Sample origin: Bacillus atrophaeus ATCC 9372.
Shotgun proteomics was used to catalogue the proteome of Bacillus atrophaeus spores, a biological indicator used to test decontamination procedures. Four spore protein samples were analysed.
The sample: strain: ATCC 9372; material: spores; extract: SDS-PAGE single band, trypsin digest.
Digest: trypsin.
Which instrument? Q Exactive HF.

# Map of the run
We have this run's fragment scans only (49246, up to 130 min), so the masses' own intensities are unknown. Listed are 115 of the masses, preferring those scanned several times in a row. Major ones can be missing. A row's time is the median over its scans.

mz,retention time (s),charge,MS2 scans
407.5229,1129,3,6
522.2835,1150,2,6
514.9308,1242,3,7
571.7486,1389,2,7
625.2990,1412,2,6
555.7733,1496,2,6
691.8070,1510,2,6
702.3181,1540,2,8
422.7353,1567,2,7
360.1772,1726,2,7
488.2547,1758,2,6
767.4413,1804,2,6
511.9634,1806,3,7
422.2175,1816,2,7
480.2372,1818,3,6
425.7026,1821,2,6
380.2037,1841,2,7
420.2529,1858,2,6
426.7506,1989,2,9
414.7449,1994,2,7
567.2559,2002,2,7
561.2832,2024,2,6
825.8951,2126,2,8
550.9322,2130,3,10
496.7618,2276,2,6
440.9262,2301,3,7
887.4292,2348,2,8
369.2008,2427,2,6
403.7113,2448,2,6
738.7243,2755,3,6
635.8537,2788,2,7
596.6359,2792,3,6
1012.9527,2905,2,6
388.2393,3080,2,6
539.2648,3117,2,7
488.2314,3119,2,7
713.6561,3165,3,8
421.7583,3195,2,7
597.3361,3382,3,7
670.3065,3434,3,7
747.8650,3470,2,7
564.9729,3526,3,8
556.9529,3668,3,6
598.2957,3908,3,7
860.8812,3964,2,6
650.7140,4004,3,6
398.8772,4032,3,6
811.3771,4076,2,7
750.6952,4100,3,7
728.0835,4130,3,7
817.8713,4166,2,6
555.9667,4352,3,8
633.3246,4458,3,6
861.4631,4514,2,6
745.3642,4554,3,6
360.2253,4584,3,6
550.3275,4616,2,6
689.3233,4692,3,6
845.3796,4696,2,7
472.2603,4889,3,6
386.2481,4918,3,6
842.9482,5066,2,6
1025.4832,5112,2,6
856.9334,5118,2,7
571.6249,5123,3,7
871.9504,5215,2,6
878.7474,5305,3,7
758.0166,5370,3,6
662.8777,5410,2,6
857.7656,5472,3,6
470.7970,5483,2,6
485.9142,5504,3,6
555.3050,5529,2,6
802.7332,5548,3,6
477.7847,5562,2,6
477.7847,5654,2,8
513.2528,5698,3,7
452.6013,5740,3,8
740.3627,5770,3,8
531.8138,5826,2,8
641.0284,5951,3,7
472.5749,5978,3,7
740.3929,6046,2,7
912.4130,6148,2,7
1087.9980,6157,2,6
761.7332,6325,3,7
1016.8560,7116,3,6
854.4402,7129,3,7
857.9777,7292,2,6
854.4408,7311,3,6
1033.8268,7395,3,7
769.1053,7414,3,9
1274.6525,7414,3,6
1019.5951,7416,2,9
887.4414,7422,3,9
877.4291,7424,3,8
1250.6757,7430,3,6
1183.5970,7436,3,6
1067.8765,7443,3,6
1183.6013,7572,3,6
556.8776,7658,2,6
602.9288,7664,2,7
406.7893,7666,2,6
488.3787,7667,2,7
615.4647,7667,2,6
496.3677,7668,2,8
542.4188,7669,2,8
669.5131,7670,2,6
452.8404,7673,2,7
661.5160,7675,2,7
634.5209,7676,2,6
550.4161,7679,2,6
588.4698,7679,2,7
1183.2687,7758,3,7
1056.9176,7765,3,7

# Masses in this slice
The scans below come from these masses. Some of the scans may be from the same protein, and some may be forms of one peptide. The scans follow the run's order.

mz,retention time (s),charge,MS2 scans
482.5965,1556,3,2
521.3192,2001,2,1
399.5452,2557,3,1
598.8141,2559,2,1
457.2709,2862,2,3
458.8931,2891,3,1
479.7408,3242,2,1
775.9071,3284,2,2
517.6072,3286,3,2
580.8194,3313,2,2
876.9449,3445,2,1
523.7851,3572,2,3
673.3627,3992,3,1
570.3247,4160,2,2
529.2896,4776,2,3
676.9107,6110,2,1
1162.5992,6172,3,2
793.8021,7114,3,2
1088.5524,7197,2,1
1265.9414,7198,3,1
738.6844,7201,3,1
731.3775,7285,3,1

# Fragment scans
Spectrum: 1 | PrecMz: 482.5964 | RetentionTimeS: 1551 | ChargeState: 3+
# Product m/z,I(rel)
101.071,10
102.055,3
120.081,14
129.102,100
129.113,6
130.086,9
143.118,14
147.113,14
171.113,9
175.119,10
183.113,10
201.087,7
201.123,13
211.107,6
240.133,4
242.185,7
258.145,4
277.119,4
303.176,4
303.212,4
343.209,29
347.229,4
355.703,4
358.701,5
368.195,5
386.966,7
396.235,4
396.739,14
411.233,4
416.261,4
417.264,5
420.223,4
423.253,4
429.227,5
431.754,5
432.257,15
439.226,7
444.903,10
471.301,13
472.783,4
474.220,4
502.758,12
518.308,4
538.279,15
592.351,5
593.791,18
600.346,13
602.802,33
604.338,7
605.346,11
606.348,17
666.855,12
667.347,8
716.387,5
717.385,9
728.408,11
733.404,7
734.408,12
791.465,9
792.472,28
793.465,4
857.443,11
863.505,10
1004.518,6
Proposed peptide: LKEAFEQEKPAR
Conf.: near certain, 99%
Other possibilities: nothing close
Peaks accounted for:
101.07: imm Q
102.06: imm E
120.08: imm F
129.11: imm R
175.12: y1
242.19: b2
343.21: y3
355.70: y6-H2O++
420.22: y7-H2O++
429.23: y7++
444.90: y11+++
471.30: y4
502.76: y8++
538.28: y9++
593.79: y10-H2O++
600.35: y5
602.80: y10++
666.86: y11++
728.41: y6
857.44: y7
1004.52: y8

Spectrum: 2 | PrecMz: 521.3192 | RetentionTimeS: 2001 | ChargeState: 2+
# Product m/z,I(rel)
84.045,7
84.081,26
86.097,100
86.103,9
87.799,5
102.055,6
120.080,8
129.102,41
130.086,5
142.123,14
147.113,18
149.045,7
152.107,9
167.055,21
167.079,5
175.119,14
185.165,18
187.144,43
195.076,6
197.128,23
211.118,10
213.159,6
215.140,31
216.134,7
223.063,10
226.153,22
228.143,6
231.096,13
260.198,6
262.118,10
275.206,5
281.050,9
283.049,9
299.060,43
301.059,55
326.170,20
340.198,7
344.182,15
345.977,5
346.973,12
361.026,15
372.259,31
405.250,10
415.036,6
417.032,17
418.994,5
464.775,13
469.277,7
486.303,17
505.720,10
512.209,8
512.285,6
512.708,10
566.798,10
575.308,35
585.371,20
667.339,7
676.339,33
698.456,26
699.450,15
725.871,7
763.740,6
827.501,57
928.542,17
Proposed peptide: LTELVNPKK
Conf.: near certain, 99%
Other possibilities: nothing close
Peaks accounted for:
84.05: imm E-H2O
84.08: imm K-NH3
86.10: imm L/I
102.06: imm E
129.10: y1-H2O
130.09: y1-NH3
147.11: y1
185.17: internal-LV-CO
187.14: a2
197.13: b2-H2O
213.16: internal-LV
215.14: b2
226.15: internal-PK
231.10: internal-TE
275.21: y2
326.17: b3-H2O
340.20: internal-NPK
344.18: b3
372.26: y3
405.25: y7-H2O++
464.78: y8++
469.28: y4-NH3
486.30: y4
585.37: y5
698.46: y6
827.50: y7
928.54: y8

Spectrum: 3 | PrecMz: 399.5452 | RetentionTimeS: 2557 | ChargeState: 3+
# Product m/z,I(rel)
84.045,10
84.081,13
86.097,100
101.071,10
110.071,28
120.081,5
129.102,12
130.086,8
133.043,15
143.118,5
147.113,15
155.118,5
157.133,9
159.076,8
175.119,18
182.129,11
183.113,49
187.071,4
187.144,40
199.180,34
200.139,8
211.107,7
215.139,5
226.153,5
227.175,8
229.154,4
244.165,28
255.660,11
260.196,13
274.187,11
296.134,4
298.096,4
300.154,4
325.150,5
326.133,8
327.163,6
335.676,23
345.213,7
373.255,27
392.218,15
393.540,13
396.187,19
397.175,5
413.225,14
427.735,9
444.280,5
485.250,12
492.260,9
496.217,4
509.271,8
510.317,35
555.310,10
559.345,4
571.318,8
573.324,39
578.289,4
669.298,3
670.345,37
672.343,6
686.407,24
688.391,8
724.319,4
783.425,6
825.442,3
Proposed peptide: QVDAIC(+57.02)HVVR
Conf.: near certain, 99%
Other possibilities: nothing close
Peaks accounted for:
84.05: imm Q-NH3
86.10: imm L/I
101.07: a1
110.07: imm H
133.04: imm C(cam)
159.08: internal-DA-CO
175.12: y1
187.07: internal-DA
200.14: a2
211.11: b2-NH3
255.66: y4++
274.19: y2
298.10: internal-C(+57.02)H
300.15: internal-DAI
325.15: b3-H2O
326.13: b3-NH3
327.16: y5-NH3++
335.68: y5++
373.26: y3
392.22: y6++
393.54: prec-H2O+++
396.19: b4-H2O
397.18: b4-NH3
427.74: y7++
485.25: y8++
509.27: b5-H2O
510.32: y4
669.30: b6-H2O
670.35: y5
783.43: y6

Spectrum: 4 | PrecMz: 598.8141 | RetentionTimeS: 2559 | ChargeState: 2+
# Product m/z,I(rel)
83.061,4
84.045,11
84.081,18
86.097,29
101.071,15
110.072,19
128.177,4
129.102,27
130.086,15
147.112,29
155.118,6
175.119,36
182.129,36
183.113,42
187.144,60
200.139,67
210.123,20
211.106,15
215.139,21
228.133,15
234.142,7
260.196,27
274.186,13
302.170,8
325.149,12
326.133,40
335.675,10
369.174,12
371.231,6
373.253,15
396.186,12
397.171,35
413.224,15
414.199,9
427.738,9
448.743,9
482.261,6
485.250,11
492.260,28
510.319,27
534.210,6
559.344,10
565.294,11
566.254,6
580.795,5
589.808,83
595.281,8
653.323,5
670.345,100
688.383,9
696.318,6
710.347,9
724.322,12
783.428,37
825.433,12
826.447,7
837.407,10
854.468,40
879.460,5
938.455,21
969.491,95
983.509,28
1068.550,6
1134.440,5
Same neutral mass as scan 3, in a different charge state and at about the same time. Shared peaks include scan 3's y2, y3, y4, y5, y5++, y6, y7++ and y8++.
Proposed peptide: QVDAIC(+57.02)HVVR
Conf.: near certain, 99%
Other possibilities: nothing close
Peaks accounted for:
84.05: imm Q-NH3
86.10: imm L/I
101.07: a1
110.07: imm H
175.12: y1
200.14: a2
210.12: b2-H2O
211.11: b2-NH3
228.13: b2
274.19: y2
325.15: b3-H2O
326.13: b3-NH3
335.68: y5++
373.25: y3
396.19: b4-H2O
397.17: b4-NH3
414.20: b4
427.74: y7++
485.25: y8++
510.32: y4
589.81: prec-H2O++
653.32: y5-NH3
670.35: y5
783.43: y6
854.47: y7
969.49: y8
1068.55: y9
Probable co-eluting peptide: TLSAHEAVELK, charge 2, m/z 599.33; its peaks: y1 147.11, b2 215.14, y2 260.20, b3 302.17, y5 559.34, y6 688.38, b7 710.35, b9 938.46, y9 983.51

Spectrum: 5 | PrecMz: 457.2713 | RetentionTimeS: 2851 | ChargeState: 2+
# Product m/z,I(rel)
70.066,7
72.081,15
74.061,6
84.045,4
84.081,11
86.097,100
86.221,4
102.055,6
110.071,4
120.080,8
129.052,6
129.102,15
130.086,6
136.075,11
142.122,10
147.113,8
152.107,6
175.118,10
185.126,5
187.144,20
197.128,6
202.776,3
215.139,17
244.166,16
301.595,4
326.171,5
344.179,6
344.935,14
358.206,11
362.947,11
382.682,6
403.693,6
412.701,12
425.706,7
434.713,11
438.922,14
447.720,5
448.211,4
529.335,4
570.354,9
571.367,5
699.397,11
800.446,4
Relative to scan 2, the neutral mass is about 128.10 Da lighter. The peaks in common include that scan's b2, b3 and y1. Moved by the same mass: scan 2's y3 to 244.17 (y2 here), y4 to 358.21 (y3 here), y6 to 570.35 (y5 here), y7 to 699.40 (y6 here), y8 to 800.45 (y7 here).
Proposed peptide: LTELVNPK
Conf.: near certain, 99%
Other possibilities: nothing close
Peaks accounted for:
70.07: imm P
72.08: imm V
74.06: imm T
84.05: imm E-H2O
84.08: imm K-NH3
86.10: imm L/I
102.06: imm E
129.10: y1-H2O
130.09: y1-NH3
147.11: y1
187.14: a2
197.13: b2-H2O
215.14: b2
244.17: y2
326.17: b3-H2O
344.18: b3
358.21: y3
570.35: y5
699.40: y6
800.45: y7

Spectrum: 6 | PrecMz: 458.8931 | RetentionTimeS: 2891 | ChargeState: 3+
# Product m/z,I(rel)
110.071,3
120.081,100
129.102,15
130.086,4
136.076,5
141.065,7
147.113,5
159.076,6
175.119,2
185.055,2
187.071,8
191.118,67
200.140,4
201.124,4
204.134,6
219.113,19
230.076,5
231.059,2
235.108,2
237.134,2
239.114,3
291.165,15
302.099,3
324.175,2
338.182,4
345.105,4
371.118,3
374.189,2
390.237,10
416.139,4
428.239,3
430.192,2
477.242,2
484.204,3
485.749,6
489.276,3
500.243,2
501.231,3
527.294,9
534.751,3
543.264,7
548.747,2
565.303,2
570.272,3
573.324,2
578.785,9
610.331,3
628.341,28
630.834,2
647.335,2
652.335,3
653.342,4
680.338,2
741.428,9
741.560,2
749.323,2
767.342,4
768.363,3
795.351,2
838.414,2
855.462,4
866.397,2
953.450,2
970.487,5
Proposed peptide: AFADDNITHVSGK
Conf.: near certain, 99%
Other possibilities: nothing close
Peaks accounted for:
110.07: imm H
120.08: imm F
129.10: y1-H2O
130.09: y1-NH3
147.11: y1
159.08: internal-AD-CO
187.07: internal-AD
191.12: a2
204.13: y2
219.11: b2
230.08: internal-DN
231.06: internal-DD
237.13: internal-HV
239.11: internal-TH
291.17: y3
302.10: internal-ADD
338.18: internal-THV
345.11: internal-DDN
390.24: y4
416.14: internal-ADDN
428.24: y8++
477.24: y9-NH3++
485.75: y9++
527.29: y5
534.75: y10-NH3++
543.26: y10++
570.27: y11-NH3++
578.79: y11++
610.33: y6-H2O
628.34: y6
741.43: y7
855.46: y8
970.49: y9

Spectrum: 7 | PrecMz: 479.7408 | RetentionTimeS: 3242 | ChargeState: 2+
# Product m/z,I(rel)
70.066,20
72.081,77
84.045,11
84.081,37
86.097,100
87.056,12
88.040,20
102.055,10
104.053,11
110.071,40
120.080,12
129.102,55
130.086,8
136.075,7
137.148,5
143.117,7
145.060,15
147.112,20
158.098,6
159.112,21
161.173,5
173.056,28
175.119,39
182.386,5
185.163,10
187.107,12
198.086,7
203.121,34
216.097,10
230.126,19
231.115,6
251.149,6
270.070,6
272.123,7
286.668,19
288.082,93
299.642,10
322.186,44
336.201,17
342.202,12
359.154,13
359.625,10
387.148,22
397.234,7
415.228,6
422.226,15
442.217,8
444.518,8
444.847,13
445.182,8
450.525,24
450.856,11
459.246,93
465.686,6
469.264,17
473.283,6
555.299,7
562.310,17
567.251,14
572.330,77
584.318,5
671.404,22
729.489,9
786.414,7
Proposed peptide: DGDVIHFR
Conf.: near certain, 99%
Other possibilities: nothing close
Peaks accounted for:
72.08: imm V
86.10: imm L/I
88.04: a1
110.07: imm H
120.08: imm F
145.06: a2
173.06: b2
175.12: y1
251.15: internal-IH
270.07: b3-H2O
272.12: internal-GDV
286.67: y4++
288.08: b3
322.19: y2
336.20: y5++
359.15: a4
387.15: b4
422.23: y7++
442.22: y3-NH3
459.25: y3
555.30: y4-NH3
572.33: y4
671.40: y5
786.41: y6

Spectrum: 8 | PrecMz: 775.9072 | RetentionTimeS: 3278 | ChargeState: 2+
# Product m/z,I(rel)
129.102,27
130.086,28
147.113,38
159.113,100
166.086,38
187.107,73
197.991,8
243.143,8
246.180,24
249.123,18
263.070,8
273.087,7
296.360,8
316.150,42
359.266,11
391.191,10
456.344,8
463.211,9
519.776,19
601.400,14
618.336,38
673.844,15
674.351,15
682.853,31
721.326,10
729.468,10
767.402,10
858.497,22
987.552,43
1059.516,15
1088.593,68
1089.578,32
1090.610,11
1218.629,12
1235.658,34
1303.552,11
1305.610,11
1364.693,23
Proposed peptide: SVEFTEEQNKLVK
Conf.: near certain, 99%
Other possibilities: nothing close
Peaks accounted for:
129.10: y1-H2O
130.09: y1-NH3
147.11: y1
159.11: a2
187.11: b2
243.14: internal-NK
246.18: y2
249.12: internal-FT
316.15: b3
359.27: y3
463.21: b4
601.40: y5
618.34: y10++
673.84: y11-H2O++
674.35: y11-NH3++
682.85: y11++
729.47: y6
767.40: prec-NH3++
858.50: y7
987.55: y8
1088.59: y9
1218.63: y10-NH3
1235.66: y10
1305.61: b11
1364.69: y11

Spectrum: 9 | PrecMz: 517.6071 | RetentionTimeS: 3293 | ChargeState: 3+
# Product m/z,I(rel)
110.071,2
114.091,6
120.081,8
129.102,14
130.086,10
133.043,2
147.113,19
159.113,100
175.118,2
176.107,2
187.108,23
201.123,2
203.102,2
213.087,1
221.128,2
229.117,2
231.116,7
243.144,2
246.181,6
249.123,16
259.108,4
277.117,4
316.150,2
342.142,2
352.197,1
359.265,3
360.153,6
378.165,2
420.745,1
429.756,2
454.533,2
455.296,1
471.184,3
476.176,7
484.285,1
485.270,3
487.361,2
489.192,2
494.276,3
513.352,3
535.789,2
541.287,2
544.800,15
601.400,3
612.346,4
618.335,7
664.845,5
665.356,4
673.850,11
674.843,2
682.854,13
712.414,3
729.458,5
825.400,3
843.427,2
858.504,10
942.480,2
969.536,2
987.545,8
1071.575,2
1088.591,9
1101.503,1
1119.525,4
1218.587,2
Same neutral mass as scan 8, at another charge and at about the same time. Recurring here: that scan's y3, y5, y6, y7, y8, y9, y10++ and y11++.
Proposed peptide: SVEFTEEQNKLVK
Conf.: near certain, 99%
Other possibilities: nothing close
Peaks accounted for:
120.08: imm F
129.10: y1-H2O
130.09: y1-NH3
147.11: y1
159.11: a2
187.11: b2
201.12: internal-VE-CO
221.13: internal-FT-CO
229.12: internal-VE
243.14: internal-NK
246.18: y2
249.12: internal-FT
259.11: internal-EF-H2O
277.12: internal-EF
316.15: b3
359.27: y3
360.15: internal-EFT-H2O
378.17: internal-EFT
420.75: y7-H2O++
429.76: y7++
455.30: internal-NKLV
484.29: internal-QNKL
485.27: y8-H2O++
487.36: y4
494.28: y8++
535.79: y9-H2O++
544.80: y9++
601.40: y5
618.34: y10++
673.85: y11-H2O++
682.85: y11++
729.46: y6
858.50: y7
969.54: y8-H2O
987.55: y8
1071.58: y9-NH3
1088.59: y9

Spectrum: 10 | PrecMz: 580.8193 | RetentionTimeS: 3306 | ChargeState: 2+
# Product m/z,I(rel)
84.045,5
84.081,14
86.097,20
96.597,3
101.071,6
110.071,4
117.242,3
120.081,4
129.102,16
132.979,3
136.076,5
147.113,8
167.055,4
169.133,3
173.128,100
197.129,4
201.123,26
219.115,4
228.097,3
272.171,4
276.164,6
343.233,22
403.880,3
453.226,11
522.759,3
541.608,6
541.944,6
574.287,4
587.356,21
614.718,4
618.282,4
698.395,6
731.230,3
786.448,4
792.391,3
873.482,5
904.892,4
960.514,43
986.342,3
Proposed peptide: TVSSAQPFPVK
Conf.: near certain, 99%
Other possibilities: nothing close
Peaks accounted for:
84.05: imm Q-NH3
84.08: imm K-NH3
101.07: imm Q
120.08: imm F
129.10: y1-H2O
147.11: y1
169.13: internal-PV-CO
173.13: a2
197.13: internal-PV
201.12: b2
343.23: y3
574.29: b6
587.36: y5
786.45: y7
873.48: y8
960.51: y9

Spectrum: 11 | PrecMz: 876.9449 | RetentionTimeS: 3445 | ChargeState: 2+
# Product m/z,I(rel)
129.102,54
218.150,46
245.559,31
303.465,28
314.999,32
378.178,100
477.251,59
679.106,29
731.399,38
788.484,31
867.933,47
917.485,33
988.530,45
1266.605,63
Proposed peptide: EYASGEKAEVIVVC(+57.02)AK
Conf.: very likely, 90%
Other possibilities: nothing close
Peaks accounted for:
129.10: y1-H2O
218.15: y2
378.18: y3
477.25: y4
788.48: y7
867.93: prec-H2O++

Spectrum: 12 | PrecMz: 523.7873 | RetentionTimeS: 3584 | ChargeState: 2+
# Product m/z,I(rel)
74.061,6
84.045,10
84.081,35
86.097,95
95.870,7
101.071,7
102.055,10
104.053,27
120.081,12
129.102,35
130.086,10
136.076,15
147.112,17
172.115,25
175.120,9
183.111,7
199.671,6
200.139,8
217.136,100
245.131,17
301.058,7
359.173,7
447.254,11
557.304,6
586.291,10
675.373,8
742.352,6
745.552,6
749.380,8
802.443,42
Proposed peptide: MINLQNVSK
Conf.: near certain, 99%
Other possibilities: nothing close
Peaks accounted for:
84.05: imm Q-NH3
84.08: imm K-NH3
86.10: imm L/I
101.07: imm Q
104.05: imm M
129.10: y1-H2O
130.09: y1-NH3
147.11: y1
217.14: a2
245.13: b2
359.17: b3
447.25: y4
557.30: y5-H2O
802.44: y7

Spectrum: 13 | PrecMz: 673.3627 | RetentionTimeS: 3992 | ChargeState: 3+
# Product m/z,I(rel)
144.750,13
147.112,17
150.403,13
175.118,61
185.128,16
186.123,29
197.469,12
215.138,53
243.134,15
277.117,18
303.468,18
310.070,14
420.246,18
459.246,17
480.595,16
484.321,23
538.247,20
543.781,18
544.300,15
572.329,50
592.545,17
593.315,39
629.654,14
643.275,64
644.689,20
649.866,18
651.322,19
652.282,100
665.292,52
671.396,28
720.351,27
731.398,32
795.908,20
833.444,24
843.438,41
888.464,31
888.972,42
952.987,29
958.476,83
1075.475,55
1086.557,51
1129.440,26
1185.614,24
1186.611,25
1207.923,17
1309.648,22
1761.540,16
Compared with scan 7, the neutral mass is about 1059.60 Da heavier. The peaks in common include scan 7's y1, y3, y4 and y5.
Proposed peptide: LEGKEYIVKDGDVIHFR
Conf.: near certain, 99%
Other possibilities: nothing close
Peaks accounted for:
175.12: y1
186.12: internal-GK
215.14: a2
243.13: b2
459.25: y3
543.78: y9++
572.33: y4
593.32: y10++
649.87: y11++
671.40: y5
720.35: b6
731.40: y12++
795.91: y13++
833.44: b7
843.44: y7
888.46: y15++
888.97: y15++ M+1
952.99: y16++
958.48: y8
1086.56: y9

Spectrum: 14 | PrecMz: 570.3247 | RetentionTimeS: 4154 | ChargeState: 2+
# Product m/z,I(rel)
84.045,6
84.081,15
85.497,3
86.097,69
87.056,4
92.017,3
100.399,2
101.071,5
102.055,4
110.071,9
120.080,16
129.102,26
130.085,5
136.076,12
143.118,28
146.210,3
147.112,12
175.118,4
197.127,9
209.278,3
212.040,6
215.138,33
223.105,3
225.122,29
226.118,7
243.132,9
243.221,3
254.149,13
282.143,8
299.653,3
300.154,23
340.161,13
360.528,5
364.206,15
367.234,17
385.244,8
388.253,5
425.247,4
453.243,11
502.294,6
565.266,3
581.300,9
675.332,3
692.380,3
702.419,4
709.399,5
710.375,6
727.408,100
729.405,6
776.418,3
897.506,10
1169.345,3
Proposed peptide: ELGIPQNLQK
Conf.: near certain, 99%
Other possibilities: nothing close
Peaks accounted for:
84.05: imm E-H2O
84.08: imm K-NH3
86.10: imm L/I
87.06: imm N
101.07: imm Q
102.06: a1
129.10: y1-H2O
130.09: y1-NH3
147.11: y1
215.14: a2
225.12: b2-H2O
226.12: internal-PQ
243.13: b2
282.14: b3-H2O
300.15: b3
340.16: internal-PQN
364.21: y6++
388.25: y3
453.24: internal-IPQN
502.29: y4
581.30: internal-PQNLQ
710.38: y6-NH3
727.41: y6
897.51: y8

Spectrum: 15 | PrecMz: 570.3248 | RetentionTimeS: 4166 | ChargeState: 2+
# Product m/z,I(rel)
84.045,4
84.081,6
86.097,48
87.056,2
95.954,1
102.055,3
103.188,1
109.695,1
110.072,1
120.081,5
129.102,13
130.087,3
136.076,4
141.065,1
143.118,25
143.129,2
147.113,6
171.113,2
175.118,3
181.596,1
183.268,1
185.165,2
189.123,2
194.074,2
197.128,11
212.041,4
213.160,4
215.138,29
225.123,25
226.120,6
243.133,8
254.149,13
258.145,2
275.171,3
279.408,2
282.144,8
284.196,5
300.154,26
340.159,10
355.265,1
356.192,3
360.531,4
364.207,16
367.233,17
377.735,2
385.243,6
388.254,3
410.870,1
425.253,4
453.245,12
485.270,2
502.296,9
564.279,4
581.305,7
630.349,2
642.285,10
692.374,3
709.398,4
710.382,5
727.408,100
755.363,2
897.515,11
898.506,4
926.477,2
The same precursor as scan 14 and at about the same time. Shared peaks include scan 14's b2, b3, y1, y3, y4, y6, y6++ and y8.
Proposed peptide: ELGIPQNLQK
Conf.: near certain, 99%
Other possibilities: nothing close
Peaks accounted for:
84.05: imm E-H2O
84.08: imm K-NH3
86.10: imm L/I
87.06: imm N
102.06: a1
129.10: y1-H2O
130.09: y1-NH3
143.12: internal-LG-CO
147.11: y1
171.11: internal-LG
215.14: a2
225.12: b2-H2O
243.13: b2
258.15: y2-NH3
275.17: y2
282.14: b3-H2O
284.20: internal-LGI
300.15: b3
340.16: internal-PQN
356.19: internal-QNL
364.21: y6++
388.25: y3
453.25: internal-IPQN
485.27: y4-NH3
502.30: y4
581.31: internal-PQNLQ
630.35: y5
710.38: y6-NH3
727.41: y6
897.52: y8

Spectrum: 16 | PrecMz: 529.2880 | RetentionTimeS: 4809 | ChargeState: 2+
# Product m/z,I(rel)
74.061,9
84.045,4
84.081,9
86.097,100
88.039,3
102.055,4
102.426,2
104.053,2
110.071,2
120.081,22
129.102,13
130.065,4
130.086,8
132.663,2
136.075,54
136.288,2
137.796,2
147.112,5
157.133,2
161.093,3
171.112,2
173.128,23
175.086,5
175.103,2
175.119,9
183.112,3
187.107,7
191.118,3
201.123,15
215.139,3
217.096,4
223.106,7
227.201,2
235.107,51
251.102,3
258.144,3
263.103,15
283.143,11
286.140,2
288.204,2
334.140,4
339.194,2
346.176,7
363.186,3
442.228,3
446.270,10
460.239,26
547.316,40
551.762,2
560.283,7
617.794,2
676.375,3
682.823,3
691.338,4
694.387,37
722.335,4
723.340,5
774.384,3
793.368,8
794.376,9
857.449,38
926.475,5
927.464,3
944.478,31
Proposed peptide: ISYFTSALR
Conf.: near certain, 99%
Other possibilities: nothing close
Peaks accounted for:
74.06: imm T
86.10: imm L/I
120.08: imm F
136.08: imm Y
173.13: a2
175.12: y1
183.11: b2-H2O
201.12: b2
223.11: internal-SY-CO
251.10: internal-SY
288.20: y2
346.18: b3-H2O
446.27: y4
547.32: y5
676.38: y6-H2O
694.39: y6
857.45: y7
926.48: y8-H2O
927.46: y8-NH3
944.48: y8
Probable co-eluting peptide: DFAFDPSEK, charge 2, m/z 528.24; its peaks: y1 147.11, b2 263.10, b3 334.14, y3 363.19, y4 460.24, y6 722.34, y7 793.37

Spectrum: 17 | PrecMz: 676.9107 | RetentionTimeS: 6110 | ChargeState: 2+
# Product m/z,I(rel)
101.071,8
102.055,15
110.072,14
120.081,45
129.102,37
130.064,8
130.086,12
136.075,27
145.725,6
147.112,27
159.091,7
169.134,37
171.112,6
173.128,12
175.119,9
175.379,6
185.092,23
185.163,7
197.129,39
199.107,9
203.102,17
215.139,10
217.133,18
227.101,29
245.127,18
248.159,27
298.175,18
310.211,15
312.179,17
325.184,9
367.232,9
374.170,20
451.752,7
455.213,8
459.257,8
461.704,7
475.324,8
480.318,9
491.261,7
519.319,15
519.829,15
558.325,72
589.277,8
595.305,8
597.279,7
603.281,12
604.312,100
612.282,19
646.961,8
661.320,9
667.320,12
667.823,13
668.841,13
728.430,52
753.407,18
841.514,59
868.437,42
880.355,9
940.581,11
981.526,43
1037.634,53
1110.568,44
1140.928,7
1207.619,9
Proposed peptide: TTLPVIGIPVQSK
Conf.: near certain, 99%
Other possibilities: nothing close
Peaks accounted for:
101.07: imm Q
129.10: y1-H2O
130.09: y1-NH3
147.11: y1
185.09: b2-H2O
203.10: b2
298.18: b3-H2O
310.21: internal-LPV
325.18: internal-PVQ
367.23: internal-PVIG
480.32: internal-PVIGI
519.32: y10++
558.33: y5
728.43: y7
841.51: y8
940.58: y9
1037.63: y10

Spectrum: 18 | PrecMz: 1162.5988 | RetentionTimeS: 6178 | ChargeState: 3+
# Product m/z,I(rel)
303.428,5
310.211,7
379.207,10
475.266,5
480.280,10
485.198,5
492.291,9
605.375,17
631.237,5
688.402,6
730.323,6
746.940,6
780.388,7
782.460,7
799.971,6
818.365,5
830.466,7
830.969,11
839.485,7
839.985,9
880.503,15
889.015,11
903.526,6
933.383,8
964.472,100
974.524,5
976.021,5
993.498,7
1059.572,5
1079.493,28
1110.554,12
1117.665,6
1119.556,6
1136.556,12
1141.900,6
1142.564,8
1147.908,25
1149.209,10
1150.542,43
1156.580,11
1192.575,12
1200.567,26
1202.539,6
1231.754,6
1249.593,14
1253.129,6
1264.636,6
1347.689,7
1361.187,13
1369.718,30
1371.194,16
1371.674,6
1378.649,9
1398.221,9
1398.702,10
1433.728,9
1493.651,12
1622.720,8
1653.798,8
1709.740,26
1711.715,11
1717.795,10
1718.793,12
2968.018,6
Proposed peptide: QLHLLTSKPVLYVANVSEDEVADPSGNEYVAK
Conf.: near certain, 99%
Other possibilities: nothing close
Peaks accounted for:
310.21: internal-PVL
379.21: b3
475.27: b4-NH3
480.28: y4
485.20: internal-PSGNE
492.29: b4
605.38: b5
688.40: b6-H2O
746.94: b13++
780.39: y7
782.46: b14++
830.47: b15-H2O++
830.97: b15-NH3++
839.49: b15++
839.99: b15++ M+1
880.50: b16-NH3++
889.02: b16++
903.53: b8-H2O
964.47: y9
1079.49: y10
1117.67: b10
1150.54: y11
1156.58: prec-H2O+++
1249.59: y12
1253.13: b23-NH3++
1378.65: y13
1493.65: y14
1622.72: y15
1709.74: y16

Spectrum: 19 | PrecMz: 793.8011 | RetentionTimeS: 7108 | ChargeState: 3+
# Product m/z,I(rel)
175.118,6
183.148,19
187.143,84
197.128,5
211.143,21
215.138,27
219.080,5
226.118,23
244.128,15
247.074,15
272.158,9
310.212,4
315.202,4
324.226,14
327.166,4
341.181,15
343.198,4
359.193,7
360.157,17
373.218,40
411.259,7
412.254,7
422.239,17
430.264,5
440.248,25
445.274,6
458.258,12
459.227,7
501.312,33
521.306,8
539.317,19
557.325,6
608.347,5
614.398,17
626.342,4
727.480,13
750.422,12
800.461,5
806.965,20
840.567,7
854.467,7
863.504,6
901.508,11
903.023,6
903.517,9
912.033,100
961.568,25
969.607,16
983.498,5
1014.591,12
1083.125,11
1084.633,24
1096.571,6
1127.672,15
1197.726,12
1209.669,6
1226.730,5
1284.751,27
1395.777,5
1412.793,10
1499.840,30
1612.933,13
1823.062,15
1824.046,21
Proposed peptide: TLGSVVPILSQSIDELIIKPTR
Conf.: near certain, 99%
Other possibilities: nothing close
Peaks accounted for:
175.12: y1
183.15: internal-PI-CO
187.14: a2
197.13: b2-H2O
211.14: internal-PI
215.14: b2
226.12: internal-GSV-H2O
244.13: internal-GSV
272.16: b3
310.21: internal-VPI
324.23: internal-PIL
341.18: b4-H2O
343.20: internal-GSVV
359.19: b4
373.22: y3
411.26: internal-PILS
430.26: a5
440.25: b5-H2O
458.26: b5
501.31: y4
539.32: b6-H2O
557.33: b6
614.40: y5
727.48: y6
750.42: y13++
806.97: y14++
840.57: y7
863.50: y15++
903.02: y16-H2O++
903.52: y16-NH3++
912.03: y16++
961.57: y17++
969.61: y8
1083.13: y20++
1084.63: y9
1197.73: y10
1284.75: y11
1395.78: y12-NH3
1412.79: y12
1499.84: y13
1612.93: y14
1823.06: y16

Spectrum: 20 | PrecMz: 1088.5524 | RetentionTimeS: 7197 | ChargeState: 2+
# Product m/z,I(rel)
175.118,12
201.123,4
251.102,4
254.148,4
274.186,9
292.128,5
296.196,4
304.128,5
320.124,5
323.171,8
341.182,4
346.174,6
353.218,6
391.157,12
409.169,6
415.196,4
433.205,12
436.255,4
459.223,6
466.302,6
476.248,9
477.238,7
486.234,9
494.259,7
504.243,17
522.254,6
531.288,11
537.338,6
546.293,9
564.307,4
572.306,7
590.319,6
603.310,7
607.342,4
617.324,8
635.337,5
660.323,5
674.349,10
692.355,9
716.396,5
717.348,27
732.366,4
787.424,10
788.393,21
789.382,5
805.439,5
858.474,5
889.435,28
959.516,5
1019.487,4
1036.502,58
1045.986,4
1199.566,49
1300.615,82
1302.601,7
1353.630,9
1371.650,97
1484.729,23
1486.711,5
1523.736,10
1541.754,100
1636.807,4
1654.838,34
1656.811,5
Proposed peptide: ASYSLLGLATYFTAGEQEVR
Conf.: near certain, 99%
Other possibilities: nothing close
Peaks accounted for:
175.12: y1
201.12: internal-SL
251.10: internal-SY
274.19: y2
304.13: b3-H2O
391.16: b4-H2O
409.17: b4
494.26: a5
504.24: b5-H2O
522.25: b5
531.29: y4
607.34: a6
617.32: b6-H2O
635.34: b6
660.32: y5
674.35: b7-H2O
692.36: b7
717.35: y6
787.42: b8-H2O
788.39: y7
805.44: b8
858.47: b9-H2O
889.44: y8
959.52: b10-H2O
1019.49: y9-NH3
1036.50: y9
1199.57: y10
1300.62: y11
1353.63: y12-H2O
1371.65: y12
1484.73: y13
1523.74: y14-H2O
1541.75: y14
1654.84: y15

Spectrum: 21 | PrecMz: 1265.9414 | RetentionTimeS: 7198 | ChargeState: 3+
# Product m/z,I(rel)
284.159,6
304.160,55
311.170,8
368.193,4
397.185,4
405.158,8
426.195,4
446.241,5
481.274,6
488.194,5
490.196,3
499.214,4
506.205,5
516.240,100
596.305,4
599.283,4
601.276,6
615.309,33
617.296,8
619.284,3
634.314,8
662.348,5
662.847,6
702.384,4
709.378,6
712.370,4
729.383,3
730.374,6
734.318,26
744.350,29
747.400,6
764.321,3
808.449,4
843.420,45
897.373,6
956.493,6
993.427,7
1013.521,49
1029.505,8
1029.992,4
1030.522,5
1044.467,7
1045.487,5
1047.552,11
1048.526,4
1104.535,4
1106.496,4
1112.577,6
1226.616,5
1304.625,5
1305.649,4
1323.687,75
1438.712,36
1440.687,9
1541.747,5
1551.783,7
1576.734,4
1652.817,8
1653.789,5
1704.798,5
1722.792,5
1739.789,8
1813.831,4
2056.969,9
Proposed peptide: STLFNAITQAGAESANYPFC(+57.02)TIDPNVGIVEVPDER
Conf.: near certain, 99%
Other possibilities: nothing close
Peaks accounted for:
284.16: b3-H2O
304.16: y2
311.17: internal-PNV
368.19: internal-PNVG
405.16: internal-PFC(+57.02)
426.20: internal-DPNV
446.24: internal-LFNA
481.27: internal-PNVGI
490.20: internal-C(+57.02)TID
499.21: y4-NH3
506.21: internal-PFC(+57.02)T
516.24: y4
615.31: y5
617.30: b6-NH3
619.28: internal-PFC(+57.02)TI
634.31: b6
662.35: y12++
662.85: y12++ M+1
729.38: b7-H2O
730.37: b7-NH3
734.32: internal-PFC(+57.02)TID
744.35: y6
747.40: b7
843.42: y7
956.49: y8
1013.52: y9
1030.52: b10-NH3
1047.55: b10
1112.58: y10
1226.62: y11
1304.63: b13
1323.69: y12
1438.71: y13
1551.78: y14
1576.73: b16
1652.82: y15
1722.79: b17-NH3
1739.79: b17
2056.97: y18

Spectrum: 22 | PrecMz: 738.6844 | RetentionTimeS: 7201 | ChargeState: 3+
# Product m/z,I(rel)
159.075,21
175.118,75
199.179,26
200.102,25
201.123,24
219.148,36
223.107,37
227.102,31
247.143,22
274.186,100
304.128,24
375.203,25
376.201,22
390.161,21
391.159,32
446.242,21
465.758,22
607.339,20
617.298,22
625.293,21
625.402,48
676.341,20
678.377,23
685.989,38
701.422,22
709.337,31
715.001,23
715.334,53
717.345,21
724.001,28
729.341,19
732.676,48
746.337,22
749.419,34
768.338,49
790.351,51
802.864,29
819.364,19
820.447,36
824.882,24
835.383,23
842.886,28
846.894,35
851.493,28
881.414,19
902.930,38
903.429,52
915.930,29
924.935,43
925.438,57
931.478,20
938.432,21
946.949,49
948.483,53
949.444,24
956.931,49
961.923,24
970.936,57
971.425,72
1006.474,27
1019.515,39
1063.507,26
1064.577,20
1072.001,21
Proposed peptide: ASYSLLGLATYFTAGEQEVR and a calcium ion in place of two protons (+37.947 Da), position not fixed by the fragments
Conf.: toss-up, 40%
Other possibilities: nothing close
Peaks accounted for:
159.08: b2
175.12: y1
274.19: y2
304.13: b3-H2O
391.16: b4-H2O
685.99: y18+++
715.00: y19+++
715.33: y19+++ M+1
732.68: prec-H2O+++
790.35: y14++
846.89: y15++
903.43: y16++
938.43: y17-NH3++
946.95: y17++
1072.00: y19++

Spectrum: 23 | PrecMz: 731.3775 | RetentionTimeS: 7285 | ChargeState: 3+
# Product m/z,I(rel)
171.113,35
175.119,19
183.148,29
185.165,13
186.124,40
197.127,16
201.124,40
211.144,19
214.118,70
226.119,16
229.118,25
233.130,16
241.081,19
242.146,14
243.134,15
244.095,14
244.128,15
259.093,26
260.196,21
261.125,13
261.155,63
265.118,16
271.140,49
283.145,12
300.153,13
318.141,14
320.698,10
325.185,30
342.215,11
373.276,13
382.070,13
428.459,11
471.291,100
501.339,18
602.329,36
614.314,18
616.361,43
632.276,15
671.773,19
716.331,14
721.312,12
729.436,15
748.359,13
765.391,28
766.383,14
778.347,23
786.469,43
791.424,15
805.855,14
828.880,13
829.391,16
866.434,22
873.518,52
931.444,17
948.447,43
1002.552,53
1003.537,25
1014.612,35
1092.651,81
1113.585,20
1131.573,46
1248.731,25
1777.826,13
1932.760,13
Proposed peptide: QMFLEELGIEESGLDQLIK
Conf.: near certain, 99%
Other possibilities: nothing close
Peaks accounted for:
260.20: y2
300.15: internal-ELG
373.28: y3
501.34: y4
616.36: y5
632.28: b5-NH3
778.35: b6
786.47: y7
873.52: y8
948.45: b8
1002.55: y9
1113.59: y10-H2O
1131.57: y10

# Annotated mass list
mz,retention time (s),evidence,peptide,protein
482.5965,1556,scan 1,LKEAFEQEKPAR,ychF
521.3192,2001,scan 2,LTELVNPKK,ychF
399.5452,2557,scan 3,QVDAIC(+57.02)HVVR,ychF
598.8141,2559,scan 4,QVDAIC(+57.02)HVVR,ychF
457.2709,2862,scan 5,LTELVNPK,ychF
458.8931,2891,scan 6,AFADDNITHVSGK,ychF
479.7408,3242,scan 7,DGDVIHFR,ychF
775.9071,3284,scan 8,SVEFTEEQNKLVK,ychF
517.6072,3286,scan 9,SVEFTEEQNKLVK,ychF
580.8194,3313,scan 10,TVSSAQPFPVK,Diacylglycerol kinase (A0ABN3ZDK4)
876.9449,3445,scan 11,EYASGEKAEVIVVC(+57.02)AK,ychF
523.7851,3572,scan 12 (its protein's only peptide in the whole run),MINLQNVSK,Methionine ABC transporter (ATP-binding protein) (A0ABM5M171) (rests on one peptide)
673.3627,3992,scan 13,LEGKEYIVKDGDVIHFR,ychF
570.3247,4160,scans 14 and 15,ELGIPQNLQK,Diacylglycerol kinase (A0ABN3ZDK4)
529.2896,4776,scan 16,ISYFTSALR,Diacylglycerol kinase (A0ABN3ZDK4)
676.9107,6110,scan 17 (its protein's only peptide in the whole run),TTLPVIGIPVQSK,purE (rests on one peptide)
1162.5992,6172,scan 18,QLHLLTSKPVLYVANVSEDEVADPSGNEYVAK,ychF
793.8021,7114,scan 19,TLGSVVPILSQSIDELIIKPTR,Diacylglycerol kinase (A0ABN3ZDK4)
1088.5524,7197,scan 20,ASYSLLGLATYFTAGEQEVR,ychF
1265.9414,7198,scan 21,STLFNAITQAGAESANYPFC(+57.02)TIDPNVGIVEVPDER,ychF
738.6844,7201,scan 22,"ASYSLLGLATYFTAGEQEVR plus a calcium ion in place of two protons (+37.947 Da), site not determined (only a guess)","ychF, if the peptide is right"
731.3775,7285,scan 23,QMFLEELGIEESGLDQLIK,ychF

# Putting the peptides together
- Scans 1, 2, 3, 4, 5, 6, 7, 8, 9, 11, 13, 18, 20, 21 and 23: 13 peptides of Ribosome-binding ATPase YchF (ychF, A0ABN3ZF30). These scans cover residues 16-50, 54-62, 96-118, 168-224, 227-242, 256-294 and 347-363 of its 366 residues. Scan 22 may belong here too.
- Scans 10, 14, 15, 16 and 19: 4 peptides of Diacylglycerol kinase (BATR1942_10310, A0ABN3ZDK4). These scans cover residues 22-43, 101-110 and 160-179 of its 300 residues.